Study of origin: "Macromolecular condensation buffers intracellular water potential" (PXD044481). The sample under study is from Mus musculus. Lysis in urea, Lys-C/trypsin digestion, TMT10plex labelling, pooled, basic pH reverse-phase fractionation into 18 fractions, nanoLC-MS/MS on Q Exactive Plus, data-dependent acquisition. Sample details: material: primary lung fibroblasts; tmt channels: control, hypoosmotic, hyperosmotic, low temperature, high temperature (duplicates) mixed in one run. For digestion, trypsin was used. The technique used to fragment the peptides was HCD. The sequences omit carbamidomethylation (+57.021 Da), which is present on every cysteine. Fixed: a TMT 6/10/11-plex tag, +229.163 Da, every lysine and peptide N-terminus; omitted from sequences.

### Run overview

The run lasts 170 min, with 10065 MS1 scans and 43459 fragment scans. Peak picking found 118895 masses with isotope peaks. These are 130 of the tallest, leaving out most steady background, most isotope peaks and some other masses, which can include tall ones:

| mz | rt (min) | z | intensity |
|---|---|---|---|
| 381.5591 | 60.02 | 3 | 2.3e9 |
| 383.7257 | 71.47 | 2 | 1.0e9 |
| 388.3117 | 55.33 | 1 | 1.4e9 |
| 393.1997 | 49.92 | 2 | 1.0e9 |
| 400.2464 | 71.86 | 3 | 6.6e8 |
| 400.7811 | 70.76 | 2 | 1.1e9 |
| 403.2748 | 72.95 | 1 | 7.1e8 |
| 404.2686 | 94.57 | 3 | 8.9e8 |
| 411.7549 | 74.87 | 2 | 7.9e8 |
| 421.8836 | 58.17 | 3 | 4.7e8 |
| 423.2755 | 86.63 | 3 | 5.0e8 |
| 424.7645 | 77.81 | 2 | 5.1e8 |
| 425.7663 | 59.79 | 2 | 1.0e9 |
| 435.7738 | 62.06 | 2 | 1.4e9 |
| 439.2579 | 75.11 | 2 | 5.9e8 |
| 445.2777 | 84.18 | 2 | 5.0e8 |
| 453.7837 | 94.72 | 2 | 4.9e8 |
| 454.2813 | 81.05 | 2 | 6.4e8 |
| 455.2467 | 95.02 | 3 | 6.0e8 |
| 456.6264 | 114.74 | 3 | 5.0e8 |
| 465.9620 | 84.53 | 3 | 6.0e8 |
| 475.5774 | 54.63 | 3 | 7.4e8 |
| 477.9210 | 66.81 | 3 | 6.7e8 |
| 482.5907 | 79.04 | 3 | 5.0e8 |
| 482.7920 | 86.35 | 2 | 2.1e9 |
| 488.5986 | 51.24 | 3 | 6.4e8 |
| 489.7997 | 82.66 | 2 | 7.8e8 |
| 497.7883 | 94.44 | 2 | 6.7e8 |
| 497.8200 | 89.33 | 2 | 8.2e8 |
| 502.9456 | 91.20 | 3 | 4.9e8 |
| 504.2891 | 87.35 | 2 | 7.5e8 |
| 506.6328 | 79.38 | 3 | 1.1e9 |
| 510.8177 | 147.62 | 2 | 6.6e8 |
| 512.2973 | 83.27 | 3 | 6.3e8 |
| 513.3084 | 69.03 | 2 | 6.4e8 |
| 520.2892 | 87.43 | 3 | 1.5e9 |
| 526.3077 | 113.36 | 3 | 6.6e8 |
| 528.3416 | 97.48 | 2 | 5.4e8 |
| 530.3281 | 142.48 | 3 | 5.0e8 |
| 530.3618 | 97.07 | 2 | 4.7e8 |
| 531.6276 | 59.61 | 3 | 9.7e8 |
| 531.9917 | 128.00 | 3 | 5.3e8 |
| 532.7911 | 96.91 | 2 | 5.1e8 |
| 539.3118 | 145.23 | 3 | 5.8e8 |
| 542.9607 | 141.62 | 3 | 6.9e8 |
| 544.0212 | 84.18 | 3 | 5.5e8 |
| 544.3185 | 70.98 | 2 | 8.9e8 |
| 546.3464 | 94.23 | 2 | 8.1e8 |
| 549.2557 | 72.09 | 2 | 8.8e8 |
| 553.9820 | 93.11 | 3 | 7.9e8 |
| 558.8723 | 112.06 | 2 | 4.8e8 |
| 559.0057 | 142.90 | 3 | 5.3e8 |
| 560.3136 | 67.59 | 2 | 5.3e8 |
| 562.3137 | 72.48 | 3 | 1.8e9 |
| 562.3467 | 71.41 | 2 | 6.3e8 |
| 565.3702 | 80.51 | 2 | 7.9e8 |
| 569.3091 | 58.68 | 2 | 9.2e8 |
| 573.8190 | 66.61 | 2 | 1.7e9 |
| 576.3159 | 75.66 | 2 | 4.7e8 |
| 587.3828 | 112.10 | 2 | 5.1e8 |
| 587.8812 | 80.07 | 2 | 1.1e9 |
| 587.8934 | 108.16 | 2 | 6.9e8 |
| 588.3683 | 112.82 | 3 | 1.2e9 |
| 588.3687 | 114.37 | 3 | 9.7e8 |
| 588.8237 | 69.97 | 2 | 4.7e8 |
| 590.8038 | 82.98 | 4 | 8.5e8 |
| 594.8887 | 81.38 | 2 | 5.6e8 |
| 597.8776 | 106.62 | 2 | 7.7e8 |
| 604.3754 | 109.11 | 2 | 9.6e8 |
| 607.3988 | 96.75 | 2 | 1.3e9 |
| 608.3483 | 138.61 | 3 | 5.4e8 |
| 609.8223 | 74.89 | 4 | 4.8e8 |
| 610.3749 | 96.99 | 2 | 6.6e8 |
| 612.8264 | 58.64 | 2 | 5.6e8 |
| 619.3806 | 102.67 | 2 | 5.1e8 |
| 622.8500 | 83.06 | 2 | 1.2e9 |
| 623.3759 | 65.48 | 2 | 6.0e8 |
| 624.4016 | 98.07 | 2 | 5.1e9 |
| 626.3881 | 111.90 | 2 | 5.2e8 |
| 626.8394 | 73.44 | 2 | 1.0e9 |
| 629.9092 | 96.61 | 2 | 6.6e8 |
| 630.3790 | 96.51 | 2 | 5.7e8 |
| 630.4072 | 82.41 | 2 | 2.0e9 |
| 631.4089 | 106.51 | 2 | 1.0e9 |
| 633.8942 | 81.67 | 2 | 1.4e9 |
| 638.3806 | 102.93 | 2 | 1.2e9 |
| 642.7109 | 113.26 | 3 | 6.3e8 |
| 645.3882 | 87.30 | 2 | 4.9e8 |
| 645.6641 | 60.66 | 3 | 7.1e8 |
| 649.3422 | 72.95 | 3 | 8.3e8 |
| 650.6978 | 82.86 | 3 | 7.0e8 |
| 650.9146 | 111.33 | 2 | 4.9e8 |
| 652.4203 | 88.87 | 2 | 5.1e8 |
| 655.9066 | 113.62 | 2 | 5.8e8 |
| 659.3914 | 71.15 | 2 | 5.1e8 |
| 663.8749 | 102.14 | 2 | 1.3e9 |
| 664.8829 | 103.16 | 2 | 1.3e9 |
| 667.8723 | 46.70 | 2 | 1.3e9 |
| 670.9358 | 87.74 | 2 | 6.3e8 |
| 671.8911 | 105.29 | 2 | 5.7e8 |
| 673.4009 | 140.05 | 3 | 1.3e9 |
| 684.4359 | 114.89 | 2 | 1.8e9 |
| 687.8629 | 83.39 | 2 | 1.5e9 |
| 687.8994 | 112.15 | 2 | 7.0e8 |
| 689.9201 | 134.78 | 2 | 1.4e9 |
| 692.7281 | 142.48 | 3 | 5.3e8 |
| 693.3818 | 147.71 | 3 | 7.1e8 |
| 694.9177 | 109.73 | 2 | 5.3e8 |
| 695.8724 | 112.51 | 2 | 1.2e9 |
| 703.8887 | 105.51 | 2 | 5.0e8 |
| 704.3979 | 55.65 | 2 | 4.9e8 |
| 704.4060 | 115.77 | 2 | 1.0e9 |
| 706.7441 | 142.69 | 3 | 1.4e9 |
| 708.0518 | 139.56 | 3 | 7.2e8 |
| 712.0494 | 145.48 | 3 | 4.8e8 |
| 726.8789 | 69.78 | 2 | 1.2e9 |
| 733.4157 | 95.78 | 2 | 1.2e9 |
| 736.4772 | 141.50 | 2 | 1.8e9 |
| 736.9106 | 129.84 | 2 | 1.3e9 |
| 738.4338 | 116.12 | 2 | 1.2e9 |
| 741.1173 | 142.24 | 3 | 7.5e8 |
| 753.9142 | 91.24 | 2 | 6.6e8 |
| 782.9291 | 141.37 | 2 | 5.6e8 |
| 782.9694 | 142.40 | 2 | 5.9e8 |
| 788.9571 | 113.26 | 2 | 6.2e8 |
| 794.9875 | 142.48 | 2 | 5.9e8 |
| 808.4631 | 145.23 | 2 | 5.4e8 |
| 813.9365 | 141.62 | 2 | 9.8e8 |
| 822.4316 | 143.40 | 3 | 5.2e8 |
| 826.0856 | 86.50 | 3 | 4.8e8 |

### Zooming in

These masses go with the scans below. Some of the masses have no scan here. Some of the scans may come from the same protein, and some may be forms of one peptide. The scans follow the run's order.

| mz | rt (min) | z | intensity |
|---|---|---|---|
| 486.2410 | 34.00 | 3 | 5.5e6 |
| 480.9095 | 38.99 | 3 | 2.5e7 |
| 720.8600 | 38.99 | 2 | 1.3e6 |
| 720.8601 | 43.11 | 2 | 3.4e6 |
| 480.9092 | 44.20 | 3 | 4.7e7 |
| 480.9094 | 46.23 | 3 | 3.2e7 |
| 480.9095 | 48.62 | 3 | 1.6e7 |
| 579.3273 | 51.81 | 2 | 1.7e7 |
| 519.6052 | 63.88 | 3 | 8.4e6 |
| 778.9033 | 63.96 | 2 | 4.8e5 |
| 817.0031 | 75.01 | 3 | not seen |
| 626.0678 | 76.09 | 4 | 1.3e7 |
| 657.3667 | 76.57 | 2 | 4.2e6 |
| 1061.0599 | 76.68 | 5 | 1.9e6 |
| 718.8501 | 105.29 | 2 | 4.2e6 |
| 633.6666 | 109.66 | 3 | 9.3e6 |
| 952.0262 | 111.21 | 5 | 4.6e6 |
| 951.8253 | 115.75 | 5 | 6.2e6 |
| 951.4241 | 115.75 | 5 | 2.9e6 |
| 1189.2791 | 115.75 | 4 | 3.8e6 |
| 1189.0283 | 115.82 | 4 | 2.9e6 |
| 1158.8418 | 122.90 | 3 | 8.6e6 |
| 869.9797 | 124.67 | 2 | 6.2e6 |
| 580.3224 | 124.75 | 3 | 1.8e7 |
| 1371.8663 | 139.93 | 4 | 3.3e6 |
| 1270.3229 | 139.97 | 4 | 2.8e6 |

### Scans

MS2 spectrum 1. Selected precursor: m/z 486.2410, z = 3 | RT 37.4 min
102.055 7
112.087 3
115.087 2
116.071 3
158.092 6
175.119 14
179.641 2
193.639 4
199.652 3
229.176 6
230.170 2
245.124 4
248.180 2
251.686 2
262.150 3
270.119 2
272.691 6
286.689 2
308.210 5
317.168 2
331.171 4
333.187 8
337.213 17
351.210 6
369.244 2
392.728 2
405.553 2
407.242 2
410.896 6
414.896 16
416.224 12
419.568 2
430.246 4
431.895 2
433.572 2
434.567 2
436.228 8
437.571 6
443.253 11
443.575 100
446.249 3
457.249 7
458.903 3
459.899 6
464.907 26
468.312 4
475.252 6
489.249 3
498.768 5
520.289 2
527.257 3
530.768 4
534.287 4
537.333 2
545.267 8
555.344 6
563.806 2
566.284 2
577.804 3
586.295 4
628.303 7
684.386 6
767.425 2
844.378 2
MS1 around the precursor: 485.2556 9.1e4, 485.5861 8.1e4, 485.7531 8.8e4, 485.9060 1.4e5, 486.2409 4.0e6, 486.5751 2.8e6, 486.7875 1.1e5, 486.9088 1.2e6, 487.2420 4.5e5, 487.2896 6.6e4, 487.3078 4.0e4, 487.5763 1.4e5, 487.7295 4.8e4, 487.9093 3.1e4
Assignments:
102.055,imm. E
112.087,imm. R-NH3
158.092,y1-NH3
175.119,y1
193.639,b1(2+)
230.170,tag ion
245.124,y2-NH3
262.150,y2
286.689,b3(2+)
333.187,y3
351.210,b4(2+)
416.224,y4-CH4SO
464.907,parent-CH4SO(3+)
468.312,b2-NH3
489.249,b6(2+)
545.267,y5-CH4SO
555.344,b3-NH3
684.386,b4-NH3
Peptide candidates:
1. RVSEM[+15.9949]EM[+15.9949]ASR	99%
From: Fibulin-2 (Fbln2, P37889)

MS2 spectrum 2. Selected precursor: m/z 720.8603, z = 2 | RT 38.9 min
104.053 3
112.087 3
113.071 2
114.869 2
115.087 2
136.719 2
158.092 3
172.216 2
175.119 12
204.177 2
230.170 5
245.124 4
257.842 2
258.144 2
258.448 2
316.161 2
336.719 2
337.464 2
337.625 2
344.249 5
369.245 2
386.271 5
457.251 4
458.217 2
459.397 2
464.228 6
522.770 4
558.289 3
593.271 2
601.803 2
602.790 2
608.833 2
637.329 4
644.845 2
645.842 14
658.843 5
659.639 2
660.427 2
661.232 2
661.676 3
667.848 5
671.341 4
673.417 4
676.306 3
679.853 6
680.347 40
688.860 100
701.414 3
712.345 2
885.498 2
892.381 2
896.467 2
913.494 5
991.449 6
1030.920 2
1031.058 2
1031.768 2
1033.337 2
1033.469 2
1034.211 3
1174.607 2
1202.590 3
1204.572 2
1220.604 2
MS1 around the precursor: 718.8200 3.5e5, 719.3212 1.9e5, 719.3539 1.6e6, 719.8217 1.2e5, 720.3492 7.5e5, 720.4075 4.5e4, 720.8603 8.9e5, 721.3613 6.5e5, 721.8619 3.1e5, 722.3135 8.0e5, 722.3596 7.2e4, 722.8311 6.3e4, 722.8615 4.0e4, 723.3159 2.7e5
Assignments:
104.053,imm. M
112.087,imm. R-NH3
158.092,y1-NH3
175.119,y1
230.170,tag ion
245.124,y2-NH3
316.161,y3-NH3
386.271,b1
464.228,y4
593.271,y5
673.417,a4
676.306,y6-CH4SO
688.860,parent-CH4SO(2+)
701.414,b4
712.345,parent-NH3(2+)
892.381,y8-CH4SO
913.494,b6-CH4SO
991.449,y9-CH4SO
Peptide candidates:
1. RVSEM[+15.9949]EMASR	90%
From: Fibulin-2 (Fbln2, P37889)

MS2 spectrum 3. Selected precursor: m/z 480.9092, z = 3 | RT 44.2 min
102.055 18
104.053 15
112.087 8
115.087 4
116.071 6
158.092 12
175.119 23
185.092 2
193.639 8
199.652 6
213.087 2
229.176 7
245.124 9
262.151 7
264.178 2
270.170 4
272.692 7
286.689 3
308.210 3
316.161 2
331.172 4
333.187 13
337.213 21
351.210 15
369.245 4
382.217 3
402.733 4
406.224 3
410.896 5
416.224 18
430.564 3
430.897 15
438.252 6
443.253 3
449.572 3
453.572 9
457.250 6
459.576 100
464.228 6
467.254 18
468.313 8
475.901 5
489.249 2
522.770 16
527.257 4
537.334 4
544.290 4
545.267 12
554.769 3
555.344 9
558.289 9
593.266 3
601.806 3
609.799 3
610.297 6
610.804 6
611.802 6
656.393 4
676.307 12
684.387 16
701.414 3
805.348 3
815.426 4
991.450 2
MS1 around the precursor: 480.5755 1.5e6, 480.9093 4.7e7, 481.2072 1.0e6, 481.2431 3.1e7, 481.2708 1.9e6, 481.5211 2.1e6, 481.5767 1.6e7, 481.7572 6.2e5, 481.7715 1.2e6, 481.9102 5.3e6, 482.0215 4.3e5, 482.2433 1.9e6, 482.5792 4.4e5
Same neutral mass as scan 2, at another charge, but 5 min later. Recurring here: that scan's b4, y1, y4 and y5.
Assignments:
102.055,imm. E
104.053,imm. M
112.087,imm. R-NH3
158.092,y1-NH3
175.119,y1
193.639,b1(2+)
245.124,y2-NH3
262.151,y2
286.689,b3(2+)
316.161,y3-NH3
333.187,y3
351.210,b4(2+)
459.576,parent-CH4SO(3+)
464.228,y4
468.313,b2-NH3
489.249,b6(2+)
554.769,b7(2+)
555.344,b3-NH3
593.266,y5
676.307,y6-CH4SO
684.387,b4-NH3
701.414,b4
805.348,y7-CH4SO
991.450,y9-CH4SO
Peptide candidates:
1. RVSEM[+15.9949]EMASR	99%
From: Fibulin-2 (Fbln2, P37889)

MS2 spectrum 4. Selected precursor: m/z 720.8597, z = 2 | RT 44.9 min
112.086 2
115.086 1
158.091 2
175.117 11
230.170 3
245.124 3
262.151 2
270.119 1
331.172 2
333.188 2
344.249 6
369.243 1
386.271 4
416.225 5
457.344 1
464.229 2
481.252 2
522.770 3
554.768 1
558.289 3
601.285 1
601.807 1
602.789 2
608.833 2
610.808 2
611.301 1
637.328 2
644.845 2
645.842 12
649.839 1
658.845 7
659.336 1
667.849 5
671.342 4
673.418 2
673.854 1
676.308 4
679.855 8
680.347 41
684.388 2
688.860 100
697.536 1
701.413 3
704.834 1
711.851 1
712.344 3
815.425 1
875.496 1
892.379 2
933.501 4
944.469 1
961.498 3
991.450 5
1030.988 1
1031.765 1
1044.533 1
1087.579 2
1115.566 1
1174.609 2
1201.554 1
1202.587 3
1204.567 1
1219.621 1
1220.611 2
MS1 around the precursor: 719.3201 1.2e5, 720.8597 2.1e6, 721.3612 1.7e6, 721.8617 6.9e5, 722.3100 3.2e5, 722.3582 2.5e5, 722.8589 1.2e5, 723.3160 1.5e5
The same neutral mass as scan 3, at another charge. A modification may sit on another residue here, which would move the fragments between the two sites. Recurring here: that scan's b4, b7(2+), y1, y2 and y3.
Assignments:
112.086,imm. R-NH3
158.091,y1-NH3
175.117,y1
230.170,tag ion
245.124,y2-NH3
262.151,y2
333.188,y3
386.271,b1
416.225,y4-CH4SO
457.344,a2
481.252,b6(2+)
554.768,b7(2+)
673.418,a4
676.308,y6-CH4SO
684.388,b4-NH3
688.860,parent-CH4SO(2+)
701.413,b4
711.851,parent-H2O(2+)
712.344,parent-NH3(2+)
815.425,b5-NH3
892.379,y8-CH4SO
933.501,a6
944.469,b6-NH3
961.498,b6
991.450,y9-CH4SO
1044.533,b7-CH4SO
1115.566,b8-CH4SO
Peptide candidates:
1. RVSEMEM[+15.9949]ASR	90%
From: Fibulin-2 (Fbln2, P37889)

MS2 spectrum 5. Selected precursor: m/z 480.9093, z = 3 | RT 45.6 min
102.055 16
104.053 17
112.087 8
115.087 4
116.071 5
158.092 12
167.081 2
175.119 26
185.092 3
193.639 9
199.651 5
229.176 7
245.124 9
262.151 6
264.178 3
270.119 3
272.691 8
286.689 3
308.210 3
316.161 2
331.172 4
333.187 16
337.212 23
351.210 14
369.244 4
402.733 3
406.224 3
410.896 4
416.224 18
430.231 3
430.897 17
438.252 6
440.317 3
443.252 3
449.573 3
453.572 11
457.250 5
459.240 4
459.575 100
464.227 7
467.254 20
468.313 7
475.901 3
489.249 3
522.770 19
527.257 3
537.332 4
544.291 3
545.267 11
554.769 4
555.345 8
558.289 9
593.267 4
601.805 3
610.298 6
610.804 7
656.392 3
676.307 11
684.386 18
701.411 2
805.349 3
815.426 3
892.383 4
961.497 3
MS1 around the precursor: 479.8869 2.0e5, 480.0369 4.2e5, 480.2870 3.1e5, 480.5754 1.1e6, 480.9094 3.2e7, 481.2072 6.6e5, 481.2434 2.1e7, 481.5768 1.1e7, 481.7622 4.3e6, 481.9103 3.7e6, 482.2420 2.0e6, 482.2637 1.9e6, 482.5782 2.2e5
The same neutral mass as scan 2, at another charge, but 7 min later. The peaks in common include scan 2's b4, y1, y4 and y5.
Assignments:
102.055,imm. E
104.053,imm. M
112.087,imm. R-NH3
158.092,y1-NH3
175.119,y1
193.639,b1(2+)
245.124,y2-NH3
262.151,y2
286.689,b3(2+)
316.161,y3-NH3
333.187,y3
351.210,b4(2+)
459.575,parent-CH4SO(3+)
464.227,y4
468.313,b2-NH3
489.249,b6(2+)
554.769,b7(2+)
555.345,b3-NH3
593.267,y5
676.307,y6-CH4SO
684.386,b4-NH3
701.411,b4
805.349,y7-CH4SO
892.383,y8-CH4SO
Peptide candidates:
1. RVSEM[+15.9949]EMASR	98%
From: Fibulin-2 (Fbln2, P37889)

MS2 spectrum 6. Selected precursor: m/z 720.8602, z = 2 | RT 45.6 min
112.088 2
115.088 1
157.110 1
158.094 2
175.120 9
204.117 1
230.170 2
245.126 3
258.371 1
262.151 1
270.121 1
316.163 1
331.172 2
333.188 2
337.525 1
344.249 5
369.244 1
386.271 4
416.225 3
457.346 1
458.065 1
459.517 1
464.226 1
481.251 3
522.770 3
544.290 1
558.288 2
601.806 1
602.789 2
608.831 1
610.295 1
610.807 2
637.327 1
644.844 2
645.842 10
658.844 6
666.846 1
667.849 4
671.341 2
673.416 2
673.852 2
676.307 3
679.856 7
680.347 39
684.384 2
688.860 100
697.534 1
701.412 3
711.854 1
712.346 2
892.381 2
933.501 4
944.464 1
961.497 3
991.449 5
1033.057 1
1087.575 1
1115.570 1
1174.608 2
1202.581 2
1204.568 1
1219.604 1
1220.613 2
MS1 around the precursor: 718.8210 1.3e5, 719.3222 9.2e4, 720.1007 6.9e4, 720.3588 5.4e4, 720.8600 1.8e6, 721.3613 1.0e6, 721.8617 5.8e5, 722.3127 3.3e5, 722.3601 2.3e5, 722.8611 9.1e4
Same neutral mass as scan 3, at another charge. A modification may sit on another residue here, which would move the fragments between the two sites. Shared peaks include that scan's b4, y1, y2 and y3.
Assignments:
112.088,imm. R-NH3
157.110,y1-H2O
158.094,y1-NH3
175.120,y1
230.170,tag ion
245.126,y2-NH3
262.151,y2
316.163,y3-NH3
333.188,y3
386.271,b1
416.225,y4-CH4SO
457.346,a2
481.251,b6(2+)
673.416,a4
676.307,y6-CH4SO
684.384,b4-NH3
688.860,parent-CH4SO(2+)
701.412,b4
711.854,parent-H2O(2+)
712.346,parent-NH3(2+)
892.381,y8-CH4SO
933.501,a6
944.464,b6-NH3
961.497,b6
991.449,y9-CH4SO
1115.570,b8-CH4SO
Peptide candidates:
1. RVSEMEM[+15.9949]ASR	90%
From: Fibulin-2 (Fbln2, P37889)

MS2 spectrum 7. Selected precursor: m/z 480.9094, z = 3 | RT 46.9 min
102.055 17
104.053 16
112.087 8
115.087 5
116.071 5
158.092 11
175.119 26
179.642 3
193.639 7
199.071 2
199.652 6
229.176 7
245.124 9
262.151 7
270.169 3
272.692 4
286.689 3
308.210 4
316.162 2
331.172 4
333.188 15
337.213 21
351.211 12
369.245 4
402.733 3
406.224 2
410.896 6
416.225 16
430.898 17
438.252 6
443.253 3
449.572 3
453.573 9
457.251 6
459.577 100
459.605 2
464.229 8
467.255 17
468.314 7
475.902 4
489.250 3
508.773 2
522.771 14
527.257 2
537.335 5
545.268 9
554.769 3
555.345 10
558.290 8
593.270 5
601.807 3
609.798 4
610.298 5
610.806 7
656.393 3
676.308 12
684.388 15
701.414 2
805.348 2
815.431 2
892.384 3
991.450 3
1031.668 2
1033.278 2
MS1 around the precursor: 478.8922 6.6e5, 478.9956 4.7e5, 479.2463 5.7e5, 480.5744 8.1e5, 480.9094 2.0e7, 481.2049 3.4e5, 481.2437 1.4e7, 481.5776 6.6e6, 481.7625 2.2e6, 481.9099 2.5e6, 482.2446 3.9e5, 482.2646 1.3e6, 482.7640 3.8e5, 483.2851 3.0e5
Same precursor as scan 5. Shared peaks include that scan's b4(2+), b6(2+), b7(2+), y1, y2, y3, y4 and y5.
Assignments:
102.055,imm. E
104.053,imm. M
112.087,imm. R-NH3
158.092,y1-NH3
175.119,y1
193.639,b1(2+)
245.124,y2-NH3
262.151,y2
286.689,b3(2+)
316.162,y3-NH3
333.188,y3
351.211,b4(2+)
459.577,parent-CH4SO(3+)
464.229,y4
468.314,b2-NH3
489.250,b6(2+)
554.769,b7(2+)
555.345,b3-NH3
593.270,y5
676.308,y6-CH4SO
684.388,b4-NH3
701.414,b4
805.348,y7-CH4SO
892.384,y8-CH4SO
991.450,y9-CH4SO
Peptide candidates:
1. RVSEM[+15.9949]EMASR	99%
From: Fibulin-2 (Fbln2, P37889)

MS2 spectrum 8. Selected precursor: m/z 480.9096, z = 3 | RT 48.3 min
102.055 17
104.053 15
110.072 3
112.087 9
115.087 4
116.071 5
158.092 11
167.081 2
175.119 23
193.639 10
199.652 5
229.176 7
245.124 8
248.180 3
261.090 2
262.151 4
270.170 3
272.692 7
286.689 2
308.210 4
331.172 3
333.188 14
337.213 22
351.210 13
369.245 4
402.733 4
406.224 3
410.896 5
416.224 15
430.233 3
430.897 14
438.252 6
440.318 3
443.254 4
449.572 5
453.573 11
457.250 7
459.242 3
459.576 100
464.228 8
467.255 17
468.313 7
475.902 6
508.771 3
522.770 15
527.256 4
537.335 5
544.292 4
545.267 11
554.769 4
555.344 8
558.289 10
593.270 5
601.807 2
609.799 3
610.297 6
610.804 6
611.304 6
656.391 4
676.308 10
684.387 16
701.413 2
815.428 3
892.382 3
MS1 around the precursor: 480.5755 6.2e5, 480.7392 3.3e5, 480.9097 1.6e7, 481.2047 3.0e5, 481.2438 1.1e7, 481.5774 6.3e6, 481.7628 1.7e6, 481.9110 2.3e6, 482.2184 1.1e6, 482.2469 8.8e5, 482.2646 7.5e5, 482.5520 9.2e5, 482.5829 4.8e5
The same precursor as scan 7. Recurring here: scan 7's b4, b4(2+), b7(2+), y1, y2, y3, y4 and y5.
Assignments:
102.055,imm. E
104.053,imm. M
112.087,imm. R-NH3
158.092,y1-NH3
175.119,y1
193.639,b1(2+)
245.124,y2-NH3
262.151,y2
286.689,b3(2+)
333.188,y3
351.210,b4(2+)
459.576,parent-CH4SO(3+)
464.228,y4
468.313,b2-NH3
554.769,b7(2+)
555.344,b3-NH3
593.270,y5
676.308,y6-CH4SO
684.387,b4-NH3
701.413,b4
892.382,y8-CH4SO
Peptide candidates:
1. RVSEM[+15.9949]EMASR	99%
From: Fibulin-2 (Fbln2, P37889)

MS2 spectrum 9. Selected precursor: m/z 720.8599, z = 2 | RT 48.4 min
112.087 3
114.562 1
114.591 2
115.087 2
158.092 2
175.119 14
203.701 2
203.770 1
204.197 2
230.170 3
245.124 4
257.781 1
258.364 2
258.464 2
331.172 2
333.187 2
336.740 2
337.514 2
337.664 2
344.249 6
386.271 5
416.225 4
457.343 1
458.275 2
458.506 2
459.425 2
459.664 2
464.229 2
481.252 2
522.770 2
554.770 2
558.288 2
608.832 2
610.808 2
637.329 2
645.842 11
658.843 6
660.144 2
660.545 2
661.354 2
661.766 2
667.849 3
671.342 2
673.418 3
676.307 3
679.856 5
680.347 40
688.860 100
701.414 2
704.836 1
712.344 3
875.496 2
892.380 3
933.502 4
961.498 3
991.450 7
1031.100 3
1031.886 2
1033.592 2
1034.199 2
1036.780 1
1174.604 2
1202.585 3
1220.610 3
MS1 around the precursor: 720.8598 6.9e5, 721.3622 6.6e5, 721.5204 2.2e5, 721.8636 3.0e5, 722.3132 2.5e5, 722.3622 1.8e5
The same precursor as scan 4, but 3 min later. Shared peaks include scan 4's b1, b4, b6, b6(2+), b7(2+), y1 and y3.
Assignments:
112.087,imm. R-NH3
158.092,y1-NH3
175.119,y1
230.170,tag ion
245.124,y2-NH3
333.187,y3
386.271,b1
416.225,y4-CH4SO
457.343,a2
481.252,b6(2+)
554.770,b7(2+)
673.418,a4
676.307,y6-CH4SO
688.860,parent-CH4SO(2+)
701.414,b4
712.344,parent-NH3(2+)
892.380,y8-CH4SO
933.502,a6
961.498,b6
991.450,y9-CH4SO
Peptide candidates:
1. RVSEMEM[+15.9949]ASR	85%
2. RVSEM[+15.9949]EMASR	5%
From: Fibulin-2 (Fbln2, P37889)

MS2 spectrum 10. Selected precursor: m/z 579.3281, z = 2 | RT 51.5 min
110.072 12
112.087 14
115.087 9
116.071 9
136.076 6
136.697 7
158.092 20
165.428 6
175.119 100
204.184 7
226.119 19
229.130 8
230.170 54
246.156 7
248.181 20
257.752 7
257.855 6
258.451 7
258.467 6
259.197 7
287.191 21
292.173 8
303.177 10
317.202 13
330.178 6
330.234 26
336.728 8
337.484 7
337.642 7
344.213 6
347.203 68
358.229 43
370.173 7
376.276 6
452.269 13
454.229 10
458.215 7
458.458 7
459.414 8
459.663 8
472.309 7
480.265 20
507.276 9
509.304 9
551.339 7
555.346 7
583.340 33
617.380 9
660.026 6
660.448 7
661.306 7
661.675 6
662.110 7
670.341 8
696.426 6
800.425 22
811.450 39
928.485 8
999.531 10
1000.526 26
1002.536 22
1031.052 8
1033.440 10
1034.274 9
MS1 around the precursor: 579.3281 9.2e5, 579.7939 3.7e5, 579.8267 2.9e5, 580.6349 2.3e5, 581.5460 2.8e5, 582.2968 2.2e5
Assignments:
112.087,imm. R-NH3
158.092,y1-NH3
175.119,y1
226.119,internal PQ
229.130,y2-NH3
230.170,tag ion
246.156,y2
259.197,a1
287.191,b1
330.178,y3-NH3
330.234,a2
347.203,y3
358.229,b2
454.229,internal PQLD
555.346,a4
583.340,b4
696.426,b5
800.425,y7
811.450,b6
Peptide candidates:
1. GAPQLDTAR	99%
From: Fibulin-2 (Fbln2, P37889)

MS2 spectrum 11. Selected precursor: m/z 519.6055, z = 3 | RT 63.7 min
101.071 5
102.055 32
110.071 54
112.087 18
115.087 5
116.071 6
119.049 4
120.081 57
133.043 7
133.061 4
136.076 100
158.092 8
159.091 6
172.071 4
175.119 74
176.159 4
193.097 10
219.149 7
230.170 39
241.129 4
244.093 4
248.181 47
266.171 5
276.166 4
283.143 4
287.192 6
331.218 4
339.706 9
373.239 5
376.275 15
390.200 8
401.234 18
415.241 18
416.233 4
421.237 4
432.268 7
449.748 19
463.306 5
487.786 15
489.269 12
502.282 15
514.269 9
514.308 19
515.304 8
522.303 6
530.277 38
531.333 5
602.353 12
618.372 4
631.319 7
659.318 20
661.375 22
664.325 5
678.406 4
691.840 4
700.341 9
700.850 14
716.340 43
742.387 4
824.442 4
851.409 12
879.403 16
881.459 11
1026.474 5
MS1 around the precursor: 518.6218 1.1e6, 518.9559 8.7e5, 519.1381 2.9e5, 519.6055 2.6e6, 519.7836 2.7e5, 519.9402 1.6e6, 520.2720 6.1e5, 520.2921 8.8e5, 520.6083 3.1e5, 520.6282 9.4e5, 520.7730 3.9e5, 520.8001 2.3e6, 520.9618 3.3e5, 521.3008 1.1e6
Assignments:
102.055,imm. E
112.087,imm. R-NH3
120.081,imm. F
136.076,imm. Y
158.092,y1-NH3
175.119,y1
230.170,tag ion
244.093,internal NE
266.171,y4(2+)
287.192,b1
331.218,y2
339.706,y5(2+)
373.239,a2
401.234,b2
415.241,y3-NH3
421.237,y6(2+)
432.268,y3
449.748,y7(2+)
502.282,a3
514.269,y8(2+)
514.308,y4-NH3
530.277,b3
531.333,y4
631.319,a4
659.318,b4
661.375,y5-NH3
678.406,y5
716.340,b5
824.442,y6-NH3
851.409,a6
879.403,b6
881.459,y7-NH3
1026.474,b7
Peptide candidates:
1. GNEEGYFVTRR	99%
From: Fibulin-2 (Fbln2, P37889)

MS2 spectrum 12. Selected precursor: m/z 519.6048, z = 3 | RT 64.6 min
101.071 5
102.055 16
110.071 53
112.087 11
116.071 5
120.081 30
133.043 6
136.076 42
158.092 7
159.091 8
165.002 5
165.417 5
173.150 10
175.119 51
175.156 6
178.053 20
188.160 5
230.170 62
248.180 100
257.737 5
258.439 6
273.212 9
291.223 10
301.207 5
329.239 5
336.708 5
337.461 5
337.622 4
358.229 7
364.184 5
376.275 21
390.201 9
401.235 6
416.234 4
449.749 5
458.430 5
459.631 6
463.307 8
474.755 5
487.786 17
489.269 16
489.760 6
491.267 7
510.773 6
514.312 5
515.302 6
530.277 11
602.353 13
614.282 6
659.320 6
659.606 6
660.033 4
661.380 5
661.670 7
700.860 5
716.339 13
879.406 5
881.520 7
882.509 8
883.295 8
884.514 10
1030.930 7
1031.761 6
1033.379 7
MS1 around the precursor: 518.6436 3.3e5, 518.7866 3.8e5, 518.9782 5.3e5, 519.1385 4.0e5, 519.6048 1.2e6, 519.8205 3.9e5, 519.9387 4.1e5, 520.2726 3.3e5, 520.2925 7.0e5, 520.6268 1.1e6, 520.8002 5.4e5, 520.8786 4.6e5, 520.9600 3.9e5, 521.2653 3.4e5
The same precursor as scan 11. Recurring here: that scan's b2, b3, b4, b5, b6, y1 and y7(2+).
Assignments:
102.055,imm. E
112.087,imm. R-NH3
120.081,imm. F
136.076,imm. Y
158.092,y1-NH3
175.119,y1
230.170,tag ion
401.235,b2
449.749,y7(2+)
514.312,y4-NH3
530.277,b3
659.320,b4
661.380,y5-NH3
716.339,b5
879.406,b6
Peptide candidates:
1. GNEEGYFVTRR	99%
From: Fibulin-2 (Fbln2, P37889)

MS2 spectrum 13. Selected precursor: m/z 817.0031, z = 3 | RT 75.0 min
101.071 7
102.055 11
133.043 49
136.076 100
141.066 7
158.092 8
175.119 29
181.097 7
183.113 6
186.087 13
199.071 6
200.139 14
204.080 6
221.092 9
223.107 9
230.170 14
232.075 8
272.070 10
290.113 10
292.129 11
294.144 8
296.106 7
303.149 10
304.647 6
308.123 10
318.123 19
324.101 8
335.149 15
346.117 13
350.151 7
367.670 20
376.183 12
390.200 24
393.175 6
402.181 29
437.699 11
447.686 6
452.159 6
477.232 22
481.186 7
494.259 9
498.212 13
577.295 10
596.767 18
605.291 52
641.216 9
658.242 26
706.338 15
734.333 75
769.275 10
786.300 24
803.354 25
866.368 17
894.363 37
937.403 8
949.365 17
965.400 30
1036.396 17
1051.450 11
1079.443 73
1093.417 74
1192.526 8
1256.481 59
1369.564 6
Assignments:
101.071,imm. Q
102.055,imm. E
133.043,imm. C(cam)
136.076,imm. Y
158.092,y1-NH3
175.119,y1
186.087,internal AN
204.080,internal CA-CO
221.092,internal YG
230.170,tag ion
232.075,internal CA
290.113,internal YGS-H2O
292.129,internal YQ
296.106,internal CY-CO
308.123,internal YGS
318.123,y2-NH3
324.101,internal CY
335.149,y2
346.117,internal CAN
390.200,b1
452.159,internal YQC
477.232,b2
481.186,y3-NH3
498.212,y3
577.295,a3
605.291,b3
641.216,y4-NH3
658.242,y4
706.338,a4
734.333,b4
769.275,y5-NH3
786.300,y5
866.368,a5
894.363,b5
937.403,a6
949.365,y6
965.400,b6
1036.396,y7
1051.450,a7
1079.443,b7
1093.417,y8
1192.526,b8
1256.481,y9
1369.564,y10
Peptide candidates:
1. CSQECANIYGSYQCYCR with an M+1 precursor	99%
From: Fibulin-2 (Fbln2, P37889)

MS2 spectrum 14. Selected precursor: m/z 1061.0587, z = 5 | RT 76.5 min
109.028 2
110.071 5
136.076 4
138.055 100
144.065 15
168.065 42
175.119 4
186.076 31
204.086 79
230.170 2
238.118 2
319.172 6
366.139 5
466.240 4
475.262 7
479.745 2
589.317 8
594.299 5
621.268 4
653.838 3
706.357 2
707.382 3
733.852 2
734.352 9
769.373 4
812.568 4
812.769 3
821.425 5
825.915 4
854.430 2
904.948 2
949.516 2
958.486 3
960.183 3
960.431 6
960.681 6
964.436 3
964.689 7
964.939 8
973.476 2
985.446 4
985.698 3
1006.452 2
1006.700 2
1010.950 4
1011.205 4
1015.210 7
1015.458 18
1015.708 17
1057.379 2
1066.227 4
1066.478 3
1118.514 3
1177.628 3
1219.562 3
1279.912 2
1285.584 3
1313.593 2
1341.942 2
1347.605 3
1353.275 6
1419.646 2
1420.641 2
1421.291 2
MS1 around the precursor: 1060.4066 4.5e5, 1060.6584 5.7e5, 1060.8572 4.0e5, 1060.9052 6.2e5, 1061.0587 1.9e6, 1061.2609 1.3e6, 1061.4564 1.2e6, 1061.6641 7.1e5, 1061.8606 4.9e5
Assignments:
110.071,imm. H
138.055,HexNAc fragment oxonium
144.065,HexNAc fragment oxonium
168.065,HexNAc-2H2O oxonium
175.119,y1
186.076,HexNAc-H2O oxonium
204.086,HexNAc oxonium
230.170,tag ion
366.139,HexHexNAc oxonium
466.240,y4
475.262,b4(2+)
479.745,y8(2+)
589.317,b6(2+)
594.299,y5
653.838,b7(2+)
707.382,y6
733.852,b8(2+)
769.373,b9(2+)
821.425,y7
825.915,b10(2+)
854.430,b11(2+)
904.948,b12(2+)
949.516,b4
958.486,y8
964.436,Y0(4+)
964.689,Y0(4+) iso1
964.939,Y0(4+) iso2
973.476,b13(2+)
1015.210,Y1(4+)
1015.458,Y1(4+) iso1
1015.708,Y1(4+) iso2
1118.514,y9
1177.628,b6
1219.562,y10
1285.584,Y0(3+)
1353.275,Y1(3+)
1419.646,y12
1420.641,y12 iso1
Peptide candidates:
1. SCKDLDECALGTHNCSEAETCHNIQGSFR, glycosylated (about 1445 Da of glycan, composition uncertain), taking the precursor as the M+2 isotope peak	90%
From: Fibulin-2 (Fbln2, P37889)

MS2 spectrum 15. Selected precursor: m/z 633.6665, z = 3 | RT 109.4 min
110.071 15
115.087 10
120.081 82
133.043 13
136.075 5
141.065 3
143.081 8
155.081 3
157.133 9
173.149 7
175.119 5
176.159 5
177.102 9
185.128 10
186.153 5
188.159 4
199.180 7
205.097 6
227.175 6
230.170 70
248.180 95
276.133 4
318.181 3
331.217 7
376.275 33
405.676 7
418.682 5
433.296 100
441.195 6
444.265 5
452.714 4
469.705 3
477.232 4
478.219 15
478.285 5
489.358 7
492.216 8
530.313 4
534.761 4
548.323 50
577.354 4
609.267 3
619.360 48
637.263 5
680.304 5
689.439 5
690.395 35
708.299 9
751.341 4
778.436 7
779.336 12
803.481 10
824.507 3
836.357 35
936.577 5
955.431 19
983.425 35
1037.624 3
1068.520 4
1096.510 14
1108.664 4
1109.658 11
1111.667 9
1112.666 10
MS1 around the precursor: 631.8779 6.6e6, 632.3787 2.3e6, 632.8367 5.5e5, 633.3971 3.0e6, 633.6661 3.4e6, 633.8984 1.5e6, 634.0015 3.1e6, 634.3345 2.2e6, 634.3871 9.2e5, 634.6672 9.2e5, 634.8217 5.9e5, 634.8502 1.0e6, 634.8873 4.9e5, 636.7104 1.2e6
Assignments:
115.087,internal AA-CO
120.081,imm. F
133.043,imm. C(cam)
143.081,internal AA
157.133,internal LA-CO
177.102,internal GF-CO
185.128,internal LA
199.180,internal LL-CO
205.097,internal GF
227.175,internal LL
230.170,tag ion
276.133,internal AGF
318.181,internal GFL
376.275,y1
433.296,y2
477.232,b2
530.313,y3-H2O
548.323,y3
609.267,a3
619.360,y4
637.263,b3
680.304,a4
690.395,y5
708.299,b4
751.341,a5
779.336,b5
803.481,y6
836.357,b6
955.431,a7
983.425,b7
1068.520,a8
1096.510,b8
Peptide candidates:
1. CSCAAGFLLAADGK	99%
From: Fibulin-2 (Fbln2, P37889)

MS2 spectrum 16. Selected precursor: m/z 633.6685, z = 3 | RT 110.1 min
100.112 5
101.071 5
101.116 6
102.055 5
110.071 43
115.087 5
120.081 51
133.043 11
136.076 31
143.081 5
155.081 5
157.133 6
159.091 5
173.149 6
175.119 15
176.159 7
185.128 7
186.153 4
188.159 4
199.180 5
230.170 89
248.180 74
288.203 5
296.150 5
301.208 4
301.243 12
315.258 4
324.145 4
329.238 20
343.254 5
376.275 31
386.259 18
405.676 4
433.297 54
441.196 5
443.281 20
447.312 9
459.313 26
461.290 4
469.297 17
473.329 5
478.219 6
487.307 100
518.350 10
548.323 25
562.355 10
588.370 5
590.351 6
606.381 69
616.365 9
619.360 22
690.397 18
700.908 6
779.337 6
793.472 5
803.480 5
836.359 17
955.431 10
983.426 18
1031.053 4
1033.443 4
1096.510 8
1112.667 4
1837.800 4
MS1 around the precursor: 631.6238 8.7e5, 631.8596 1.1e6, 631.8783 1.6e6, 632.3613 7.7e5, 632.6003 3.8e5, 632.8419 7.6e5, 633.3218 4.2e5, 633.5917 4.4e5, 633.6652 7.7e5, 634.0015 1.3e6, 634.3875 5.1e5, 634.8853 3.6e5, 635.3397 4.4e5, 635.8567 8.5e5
The same precursor as scan 15. The peaks in common include that scan's b7, b8, y1, y2, y3, y4, y5 and y6.
Assignments:
120.081,imm. F
133.043,imm. C(cam)
230.170,tag ion
376.275,y1
433.297,y2
548.323,y3
619.360,y4
690.397,y5
779.337,b5
803.480,y6
836.359,b6
955.431,a7
983.426,b7
1096.510,b8
Peptide candidates:
1. CSCAAGFLLAADGK	99%
From: Fibulin-2 (Fbln2, P37889)

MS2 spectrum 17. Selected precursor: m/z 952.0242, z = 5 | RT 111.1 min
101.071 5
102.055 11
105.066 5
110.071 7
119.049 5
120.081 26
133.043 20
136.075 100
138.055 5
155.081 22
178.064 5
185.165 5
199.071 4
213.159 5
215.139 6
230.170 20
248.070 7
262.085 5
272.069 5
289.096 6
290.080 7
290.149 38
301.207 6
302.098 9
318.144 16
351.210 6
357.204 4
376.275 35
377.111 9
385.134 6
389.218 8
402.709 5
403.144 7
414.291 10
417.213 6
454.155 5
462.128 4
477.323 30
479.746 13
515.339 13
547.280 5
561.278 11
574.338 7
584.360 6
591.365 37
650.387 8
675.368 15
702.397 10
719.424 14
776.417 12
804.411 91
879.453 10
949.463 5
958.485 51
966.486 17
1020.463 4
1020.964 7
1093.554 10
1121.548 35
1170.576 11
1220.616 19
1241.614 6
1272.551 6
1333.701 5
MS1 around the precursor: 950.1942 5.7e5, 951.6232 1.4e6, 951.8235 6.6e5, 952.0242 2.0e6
Assignments:
101.071,imm. Q
102.055,imm. E
110.071,imm. H
120.081,imm. F
133.043,imm. C(cam)
136.075,imm. Y
155.081,internal PG
185.165,internal VL-CO
213.159,internal VL
215.139,internal LT
230.170,tag ion
248.070,internal SC
262.085,internal TC
272.069,internal CE-H2O
289.096,internal CQ
290.080,internal CE
301.207,b1
302.098,internal DGE
318.144,internal PGY
351.210,y4-H2O(2+)
376.275,y1
377.111,internal CTD
403.144,internal TDGE
414.291,b2
417.213,internal PGYV
462.128,internal DGEC
477.323,y2
515.339,b3
574.338,y3-NH3
591.365,y3
675.368,b4
702.397,y4-NH3
719.424,y4
776.417,a5
804.411,b5
879.453,y5
949.463,y6-NH3
958.485,b7
966.486,y6
1020.463,y16(2+)
1020.964,y16(2+) iso1
1093.554,a8
1121.548,b8
1170.576,y8
1220.616,b9
1241.614,y9
1333.701,b10
Peptide candidates:
1. ALTCEPGYVLTDGECTDVDECVTGTHNCQAGFSCQNTK with an M+3 precursor	65%
2. ALTCEPGYVLTDGECTDVDECVTGTHN[+0.9840]CQAGFSCQNTK with an M+2 precursor	20%
3. ALTCEPGYVLTDGECTDVDECVTGTHNCQ[+0.9840]AGFSCQNTK with an M+2 precursor	5%
From: Fibulin-2 (Fbln2, P37889)

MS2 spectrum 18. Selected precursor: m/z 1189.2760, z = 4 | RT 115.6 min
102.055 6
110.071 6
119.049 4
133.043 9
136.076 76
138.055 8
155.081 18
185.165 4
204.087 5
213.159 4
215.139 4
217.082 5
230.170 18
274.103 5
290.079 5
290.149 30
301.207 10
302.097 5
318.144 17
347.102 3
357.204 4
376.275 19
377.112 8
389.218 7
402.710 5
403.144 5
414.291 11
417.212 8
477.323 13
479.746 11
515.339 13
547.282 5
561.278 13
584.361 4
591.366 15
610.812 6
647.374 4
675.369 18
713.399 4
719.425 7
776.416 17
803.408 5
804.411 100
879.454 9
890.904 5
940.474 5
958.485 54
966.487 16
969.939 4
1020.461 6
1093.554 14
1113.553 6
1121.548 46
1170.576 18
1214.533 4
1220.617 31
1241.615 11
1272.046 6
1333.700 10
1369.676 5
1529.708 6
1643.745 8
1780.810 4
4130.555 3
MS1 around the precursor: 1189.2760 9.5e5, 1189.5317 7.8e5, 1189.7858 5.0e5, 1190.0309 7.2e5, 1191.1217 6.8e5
Assignments:
102.055,imm. E
110.071,imm. H
133.043,imm. C(cam)
136.076,imm. Y
155.081,internal PG
185.165,internal VL-CO
213.159,internal VL
215.139,internal LT
217.082,internal TD
230.170,tag ion
274.103,internal TDG
290.079,internal CE
301.207,b1
302.097,internal DGE
318.144,internal PGY
347.102,internal GEC
376.275,y1
377.112,internal CTD
403.144,internal TDGE
414.291,b2
417.212,internal PGYV
477.323,y2
515.339,b3
591.366,y3
647.374,a4
675.369,b4
719.425,y4
776.416,a5
804.411,b5
879.454,y5
890.904,y13(2+)
940.474,b7-H2O
958.485,b7
966.487,y6
969.939,y15(2+)
1020.461,y16(2+)
1093.554,a8
1113.553,y7
1121.548,b8
1170.576,y8
1214.533,y19(2+)
1220.617,b9
1241.615,y9
1272.046,y20(2+)
1333.700,b10
1369.676,y10
1529.708,y11
1643.745,y12
1780.810,y13
Peptide candidates:
1. ALTCEPGYVLTDGECTDVDECVTGTHNCQAGFSCQNTK with an M+1 precursor	99%
From: Fibulin-2 (Fbln2, P37889)

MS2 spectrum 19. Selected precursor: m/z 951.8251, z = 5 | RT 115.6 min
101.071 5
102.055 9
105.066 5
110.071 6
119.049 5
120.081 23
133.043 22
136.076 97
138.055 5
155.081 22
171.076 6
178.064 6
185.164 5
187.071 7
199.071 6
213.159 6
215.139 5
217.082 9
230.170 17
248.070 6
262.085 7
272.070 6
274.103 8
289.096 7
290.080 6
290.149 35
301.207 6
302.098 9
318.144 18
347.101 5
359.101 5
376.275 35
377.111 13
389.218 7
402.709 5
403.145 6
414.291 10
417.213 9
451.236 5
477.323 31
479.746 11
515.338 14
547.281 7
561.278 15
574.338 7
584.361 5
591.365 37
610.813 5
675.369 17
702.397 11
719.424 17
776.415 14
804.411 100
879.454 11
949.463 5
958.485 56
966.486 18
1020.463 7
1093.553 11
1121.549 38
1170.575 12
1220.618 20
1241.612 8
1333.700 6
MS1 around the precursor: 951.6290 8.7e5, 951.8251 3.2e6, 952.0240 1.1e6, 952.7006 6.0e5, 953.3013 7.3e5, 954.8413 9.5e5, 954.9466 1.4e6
Assignments:
101.071,imm. Q
102.055,imm. E
110.071,imm. H
120.081,imm. F
133.043,imm. C(cam)
136.076,imm. Y
155.081,internal PG
185.164,internal VL-CO
187.071,internal GE
199.071,internal TD-H2O
213.159,internal VL
215.139,internal LT
217.082,internal TD
230.170,tag ion
248.070,internal SC
262.085,internal TC
272.070,internal CE-H2O
274.103,internal TDG
289.096,internal CQ
290.080,internal CE
301.207,b1
302.098,internal DGE
318.144,internal PGY
347.101,internal GEC
359.101,internal CTD-H2O
376.275,y1
377.111,internal CTD
403.145,internal TDGE
414.291,b2
417.213,internal PGYV
477.323,y2
515.338,b3
574.338,y3-NH3
591.365,y3
675.369,b4
702.397,y4-NH3
719.424,y4
776.415,a5
804.411,b5
879.454,y5
949.463,y6-NH3
958.485,b7
966.486,y6
1020.463,y16(2+)
1093.553,a8
1121.549,b8
1170.575,y8
1220.618,b9
1241.612,y9
1333.700,b10
Peptide candidates:
1. ALTCEPGYVLTDGECTDVDECVTGTHNCQAGFSCQNTK with an M+2 precursor	90%
From: Fibulin-2 (Fbln2, P37889)

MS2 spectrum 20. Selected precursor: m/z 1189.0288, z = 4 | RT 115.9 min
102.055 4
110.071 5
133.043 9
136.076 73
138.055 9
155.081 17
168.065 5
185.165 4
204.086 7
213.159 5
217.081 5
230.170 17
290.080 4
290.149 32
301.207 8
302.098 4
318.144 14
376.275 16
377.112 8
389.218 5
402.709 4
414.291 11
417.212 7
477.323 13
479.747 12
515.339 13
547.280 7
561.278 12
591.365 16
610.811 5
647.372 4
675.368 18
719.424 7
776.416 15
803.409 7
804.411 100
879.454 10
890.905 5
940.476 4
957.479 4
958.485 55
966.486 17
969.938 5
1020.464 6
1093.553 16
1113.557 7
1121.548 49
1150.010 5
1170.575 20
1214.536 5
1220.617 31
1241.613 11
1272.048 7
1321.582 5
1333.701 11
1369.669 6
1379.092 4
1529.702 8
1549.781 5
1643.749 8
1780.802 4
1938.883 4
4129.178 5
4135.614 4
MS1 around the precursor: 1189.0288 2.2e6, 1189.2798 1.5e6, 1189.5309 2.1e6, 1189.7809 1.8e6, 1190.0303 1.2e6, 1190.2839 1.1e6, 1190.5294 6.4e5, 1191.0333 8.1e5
Assignments:
102.055,imm. E
110.071,imm. H
133.043,imm. C(cam)
136.076,imm. Y
155.081,internal PG
185.165,internal VL-CO
213.159,internal VL
217.081,internal TD
230.170,tag ion
290.080,internal CE
301.207,b1
302.098,internal DGE
318.144,internal PGY
376.275,y1
377.112,internal CTD
414.291,b2
417.212,internal PGYV
477.323,y2
515.339,b3
591.365,y3
647.372,a4
675.368,b4
719.424,y4
776.416,a5
804.411,b5
879.454,y5
890.905,y13(2+)
940.476,b7-H2O
958.485,b7
966.486,y6
969.938,y15(2+)
1020.464,y16(2+)
1093.553,a8
1113.557,y7
1121.548,b8
1150.010,y18(2+)
1170.575,y8
1214.536,y19(2+)
1220.617,b9
1241.613,y9
1272.048,y20(2+)
1321.582,y21(2+)
1333.701,b10
1369.669,y10
1379.092,y22(2+)
1529.702,y11
1549.781,b12
1643.749,y12
1780.802,y13
1938.883,y15
Peptide candidates:
1. ALTCEPGYVLTDGECTDVDECVTGTHNCQAGFSCQNTK	99%
From: Fibulin-2 (Fbln2, P37889)

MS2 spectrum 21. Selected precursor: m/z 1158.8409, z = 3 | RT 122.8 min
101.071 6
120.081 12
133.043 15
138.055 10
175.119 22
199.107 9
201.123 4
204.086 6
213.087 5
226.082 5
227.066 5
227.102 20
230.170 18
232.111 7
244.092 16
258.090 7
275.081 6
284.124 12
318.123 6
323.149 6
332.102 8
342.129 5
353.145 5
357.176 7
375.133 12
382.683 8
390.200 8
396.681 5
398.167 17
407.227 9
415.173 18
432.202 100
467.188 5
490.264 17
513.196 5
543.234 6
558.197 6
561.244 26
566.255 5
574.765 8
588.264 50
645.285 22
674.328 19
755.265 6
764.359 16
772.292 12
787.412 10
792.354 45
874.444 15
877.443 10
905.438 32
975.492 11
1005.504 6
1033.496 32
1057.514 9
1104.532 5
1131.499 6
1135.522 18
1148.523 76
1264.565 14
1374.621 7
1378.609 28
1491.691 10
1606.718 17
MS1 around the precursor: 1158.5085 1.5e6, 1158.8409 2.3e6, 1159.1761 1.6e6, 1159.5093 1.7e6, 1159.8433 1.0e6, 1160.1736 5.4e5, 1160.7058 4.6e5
Assignments:
101.071,imm. Q
120.081,imm. F
133.043,imm. C(cam)
175.119,y1
230.170,tag ion
284.124,internal PEG
318.123,y2-NH3
332.102,internal GNC
342.129,internal DPE
357.176,internal LQD
375.133,internal CVD
390.200,b1
398.167,internal PEGN
415.173,y3-NH3
432.202,y3
543.234,y4-H2O
558.197,internal PEGNC
561.244,y4
588.264,b3-CH4SO
645.285,b4-CH4SO
674.328,y5
787.412,y6
792.354,b5-CH4SO
874.444,y7
905.438,b6-CH4SO
975.492,y8
1033.496,b7-CH4SO
1135.522,y9
1148.523,b8-CH4SO
1264.565,y10
1374.621,b10-CH4SO
1378.609,y11
1491.691,y12
1606.718,y13
Peptide candidates:
1. CM[+15.9949]DGFLQDPEGNCVDINECTSLLEPCR	90%
From: Fibulin-2 (Fbln2, P37889)

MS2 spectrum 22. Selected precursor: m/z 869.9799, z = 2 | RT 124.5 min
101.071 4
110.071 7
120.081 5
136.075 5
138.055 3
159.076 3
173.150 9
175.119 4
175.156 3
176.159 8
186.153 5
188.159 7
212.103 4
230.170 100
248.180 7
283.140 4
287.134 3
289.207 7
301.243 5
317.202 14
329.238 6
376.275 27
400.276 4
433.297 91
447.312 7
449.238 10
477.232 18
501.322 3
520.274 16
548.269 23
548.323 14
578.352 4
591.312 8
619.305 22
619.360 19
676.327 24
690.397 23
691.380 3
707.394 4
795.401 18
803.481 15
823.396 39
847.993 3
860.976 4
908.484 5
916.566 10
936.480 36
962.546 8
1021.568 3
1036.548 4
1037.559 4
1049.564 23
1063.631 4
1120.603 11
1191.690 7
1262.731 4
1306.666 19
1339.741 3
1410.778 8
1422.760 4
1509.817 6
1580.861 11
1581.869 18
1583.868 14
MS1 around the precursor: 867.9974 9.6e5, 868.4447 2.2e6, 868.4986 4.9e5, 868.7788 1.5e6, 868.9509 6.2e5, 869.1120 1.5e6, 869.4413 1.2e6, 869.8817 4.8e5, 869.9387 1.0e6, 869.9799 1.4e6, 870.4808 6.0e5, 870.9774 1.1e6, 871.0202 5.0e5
Relative to scan 15, the neutral mass is about 160.03 Da lighter. Recurring here: scan 15's y1, y2, y3, y4, y5 and y6. Shifted by that mass: that scan's b2 to 317.202 (b1 here), b3 to 477.232 (b2 here), b4 to 548.269 (b3 here), b5 to 619.305 (b4 here), b6 to 676.327 (b5 here).
Assignments:
120.081,imm. F
230.170,tag ion
289.207,a1
317.202,b1
376.275,y1
433.297,y2
449.238,a2
477.232,b2
520.274,a3
548.269,b3
548.323,y3
591.312,a4
619.305,b4
619.360,y4
676.327,b5
690.397,y5
795.401,a6
803.481,y6
823.396,b6
860.976,parent-H2O(2+)
908.484,a7
916.566,y7
936.480,b7
1021.568,a8
1049.564,b8
1063.631,y8
1120.603,b9
1191.690,y10
1262.731,y11
1306.666,b11
1422.760,y12
Peptide candidates:
1. SCAAGFLLAADGK	99%
From: Fibulin-2 (Fbln2, P37889)

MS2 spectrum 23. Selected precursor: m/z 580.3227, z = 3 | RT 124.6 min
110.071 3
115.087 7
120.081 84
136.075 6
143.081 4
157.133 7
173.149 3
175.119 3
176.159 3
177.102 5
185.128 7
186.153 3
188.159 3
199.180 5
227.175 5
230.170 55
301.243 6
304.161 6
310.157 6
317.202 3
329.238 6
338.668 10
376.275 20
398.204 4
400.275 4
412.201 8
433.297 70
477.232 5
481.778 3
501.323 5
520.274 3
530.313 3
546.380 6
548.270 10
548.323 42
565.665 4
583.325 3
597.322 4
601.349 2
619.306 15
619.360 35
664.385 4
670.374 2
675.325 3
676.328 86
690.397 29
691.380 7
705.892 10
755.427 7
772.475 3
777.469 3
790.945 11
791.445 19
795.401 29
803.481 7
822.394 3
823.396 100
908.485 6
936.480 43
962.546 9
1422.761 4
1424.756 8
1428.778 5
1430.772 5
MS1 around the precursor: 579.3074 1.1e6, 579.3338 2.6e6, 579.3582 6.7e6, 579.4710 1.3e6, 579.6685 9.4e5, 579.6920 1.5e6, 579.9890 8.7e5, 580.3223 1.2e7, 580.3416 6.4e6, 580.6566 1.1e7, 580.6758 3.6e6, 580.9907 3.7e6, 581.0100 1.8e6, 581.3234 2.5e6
Same neutral mass as scan 22, at another charge and at about the same time. The peaks in common include scan 22's b7, y1, y2, y3, y4, y5, y6 and y12.
Assignments:
115.087,internal AA-CO
120.081,imm. F
143.081,internal AA
157.133,internal LA-CO
185.128,internal LA
199.180,internal LL-CO
227.175,internal LL
230.170,tag ion
317.202,b1
376.275,y1
433.297,y2
477.232,b2
520.274,a3
530.313,y3-H2O
548.270,b3
548.323,y3
601.349,y4-H2O
619.306,b4
619.360,y4
676.328,b5
690.397,y5
795.401,a6
803.481,y6
823.396,b6
908.485,a7
936.480,b7
1422.761,y12
Peptide candidates:
1. SCAAGFLLAADGK	99%
From: Fibulin-2 (Fbln2, P37889)

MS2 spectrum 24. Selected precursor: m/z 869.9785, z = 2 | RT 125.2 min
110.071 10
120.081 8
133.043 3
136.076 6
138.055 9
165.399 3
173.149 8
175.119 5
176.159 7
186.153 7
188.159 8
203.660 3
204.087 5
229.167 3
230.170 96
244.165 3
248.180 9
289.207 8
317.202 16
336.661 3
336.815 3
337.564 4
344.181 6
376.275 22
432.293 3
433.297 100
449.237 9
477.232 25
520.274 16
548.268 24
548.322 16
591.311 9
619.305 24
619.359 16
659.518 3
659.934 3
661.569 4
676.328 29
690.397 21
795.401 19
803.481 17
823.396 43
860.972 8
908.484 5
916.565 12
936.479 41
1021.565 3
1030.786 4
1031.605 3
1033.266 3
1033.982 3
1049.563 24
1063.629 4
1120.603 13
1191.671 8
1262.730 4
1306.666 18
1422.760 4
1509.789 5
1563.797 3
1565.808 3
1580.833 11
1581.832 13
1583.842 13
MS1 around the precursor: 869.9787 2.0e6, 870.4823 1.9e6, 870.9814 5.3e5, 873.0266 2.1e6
The same precursor as scan 22. Recurring here: that scan's y3, y4, y5, y6, y7, y8, y11 and y12.
Assignments:
120.081,imm. F
133.043,imm. C(cam)
230.170,tag ion
289.207,a1
317.202,b1
376.275,y1
433.297,y2
449.237,a2
477.232,b2
520.274,a3
548.268,b3
548.322,y3
591.311,a4
619.305,b4
619.359,y4
676.328,b5
690.397,y5
795.401,a6
803.481,y6
823.396,b6
860.972,parent-H2O(2+)
908.484,a7
916.565,y7
936.479,b7
1021.565,a8
1049.563,b8
1063.629,y8
1120.603,b9
1262.730,y11
1306.666,b11
1422.760,y12
Peptide candidates:
1. SCAAGFLLAADGK	99%
From: Fibulin-2 (Fbln2, P37889)

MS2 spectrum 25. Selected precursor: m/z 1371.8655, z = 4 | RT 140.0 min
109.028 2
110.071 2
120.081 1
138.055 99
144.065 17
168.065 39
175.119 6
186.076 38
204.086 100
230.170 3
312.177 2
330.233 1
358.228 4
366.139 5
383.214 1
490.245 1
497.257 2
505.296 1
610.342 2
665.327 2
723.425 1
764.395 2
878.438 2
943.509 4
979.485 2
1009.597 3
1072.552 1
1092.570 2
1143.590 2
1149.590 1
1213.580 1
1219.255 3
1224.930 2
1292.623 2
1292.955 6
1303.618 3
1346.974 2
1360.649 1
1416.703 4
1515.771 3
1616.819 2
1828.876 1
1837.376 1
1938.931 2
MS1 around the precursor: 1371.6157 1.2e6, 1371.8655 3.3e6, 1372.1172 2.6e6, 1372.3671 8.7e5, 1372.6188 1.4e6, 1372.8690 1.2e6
Assignments: none
Peptide candidates: no confident match

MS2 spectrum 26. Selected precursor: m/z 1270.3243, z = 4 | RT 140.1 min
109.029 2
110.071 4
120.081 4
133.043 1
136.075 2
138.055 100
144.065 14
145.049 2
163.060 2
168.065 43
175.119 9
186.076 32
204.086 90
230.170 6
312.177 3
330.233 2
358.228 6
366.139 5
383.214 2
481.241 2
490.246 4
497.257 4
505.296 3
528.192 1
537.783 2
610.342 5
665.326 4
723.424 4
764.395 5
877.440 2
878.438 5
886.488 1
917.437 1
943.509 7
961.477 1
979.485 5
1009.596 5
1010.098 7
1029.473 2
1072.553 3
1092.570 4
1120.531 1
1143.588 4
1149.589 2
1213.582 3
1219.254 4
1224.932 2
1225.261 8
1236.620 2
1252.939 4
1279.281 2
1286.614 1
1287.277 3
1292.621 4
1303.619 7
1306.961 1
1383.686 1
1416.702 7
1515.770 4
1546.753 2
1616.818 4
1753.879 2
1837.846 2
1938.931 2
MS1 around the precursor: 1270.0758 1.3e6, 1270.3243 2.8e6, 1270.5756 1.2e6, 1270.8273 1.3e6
Assignments: none
Peptide candidates: no confident match

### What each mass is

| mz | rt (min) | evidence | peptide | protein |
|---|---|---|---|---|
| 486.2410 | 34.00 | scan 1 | RVSEM[+15.9949]EM[+15.9949]ASR | Fbln2 |
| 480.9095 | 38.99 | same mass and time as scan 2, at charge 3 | RVSEM[+15.9949]EMASR | Fbln2 |
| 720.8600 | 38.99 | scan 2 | RVSEM[+15.9949]EMASR | Fbln2 |
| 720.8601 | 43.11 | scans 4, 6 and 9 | RVSEMEM[+15.9949]ASR | Fbln2 |
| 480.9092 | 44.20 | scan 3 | RVSEM[+15.9949]EMASR | Fbln2 |
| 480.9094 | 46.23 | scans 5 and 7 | RVSEM[+15.9949]EMASR | Fbln2 |
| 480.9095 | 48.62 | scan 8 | RVSEM[+15.9949]EMASR | Fbln2 |
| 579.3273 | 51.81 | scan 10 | GAPQLDTAR | Fbln2 |
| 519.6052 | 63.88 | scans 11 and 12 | GNEEGYFVTRR | Fbln2 |
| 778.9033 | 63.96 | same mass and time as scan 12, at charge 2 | GNEEGYFVTRR | Fbln2 |
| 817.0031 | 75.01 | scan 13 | CSQECANIYGSYQCYCR with an M+1 precursor | Fbln2 |
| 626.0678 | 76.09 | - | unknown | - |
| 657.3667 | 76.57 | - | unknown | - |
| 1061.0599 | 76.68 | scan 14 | SCKDLDECALGTHNCSEAETCHNIQGSFR, glycosylated (about 1445 Da of glycan, composition uncertain), taking the precursor as the M+2 isotope peak | Fbln2 |
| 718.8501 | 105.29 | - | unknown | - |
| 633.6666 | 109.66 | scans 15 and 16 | CSCAAGFLLAADGK | Fbln2 |
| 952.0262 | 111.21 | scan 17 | ALTCEPGYVLTDGECTDVDECVTGTHNCQAGFSCQNTK with an M+3 precursor (uncertain) | Fbln2 |
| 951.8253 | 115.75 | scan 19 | ALTCEPGYVLTDGECTDVDECVTGTHNCQAGFSCQNTK with an M+2 precursor | Fbln2 |
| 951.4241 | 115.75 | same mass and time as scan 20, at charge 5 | ALTCEPGYVLTDGECTDVDECVTGTHNCQAGFSCQNTK | Fbln2 |
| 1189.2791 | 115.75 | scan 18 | ALTCEPGYVLTDGECTDVDECVTGTHNCQAGFSCQNTK with an M+1 precursor | Fbln2 |
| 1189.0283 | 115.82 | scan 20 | ALTCEPGYVLTDGECTDVDECVTGTHNCQAGFSCQNTK | Fbln2 |
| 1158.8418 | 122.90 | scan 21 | CM[+15.9949]DGFLQDPEGNCVDINECTSLLEPCR | Fbln2 |
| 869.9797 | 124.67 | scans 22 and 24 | SCAAGFLLAADGK | Fbln2 |
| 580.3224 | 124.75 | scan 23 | SCAAGFLLAADGK | Fbln2 |
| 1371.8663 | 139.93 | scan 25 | unknown | - |
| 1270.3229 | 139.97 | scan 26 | unknown | - |

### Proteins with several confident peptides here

- Scans 1, 2, 3, 4, 5, 6, 7, 8, 9, 10, 11, 12, 13, 14, 15, 16, 17, 18, 19, 20, 21, 22, 23 and 24: 9 peptides of Fibulin-2 (Fbln2, P37889). These scans cover residues 566-575, 639-647, 785-822, 833-859, 963-976, 989-1005, 1059-1087 and 1161-1171 of its 1221 residues.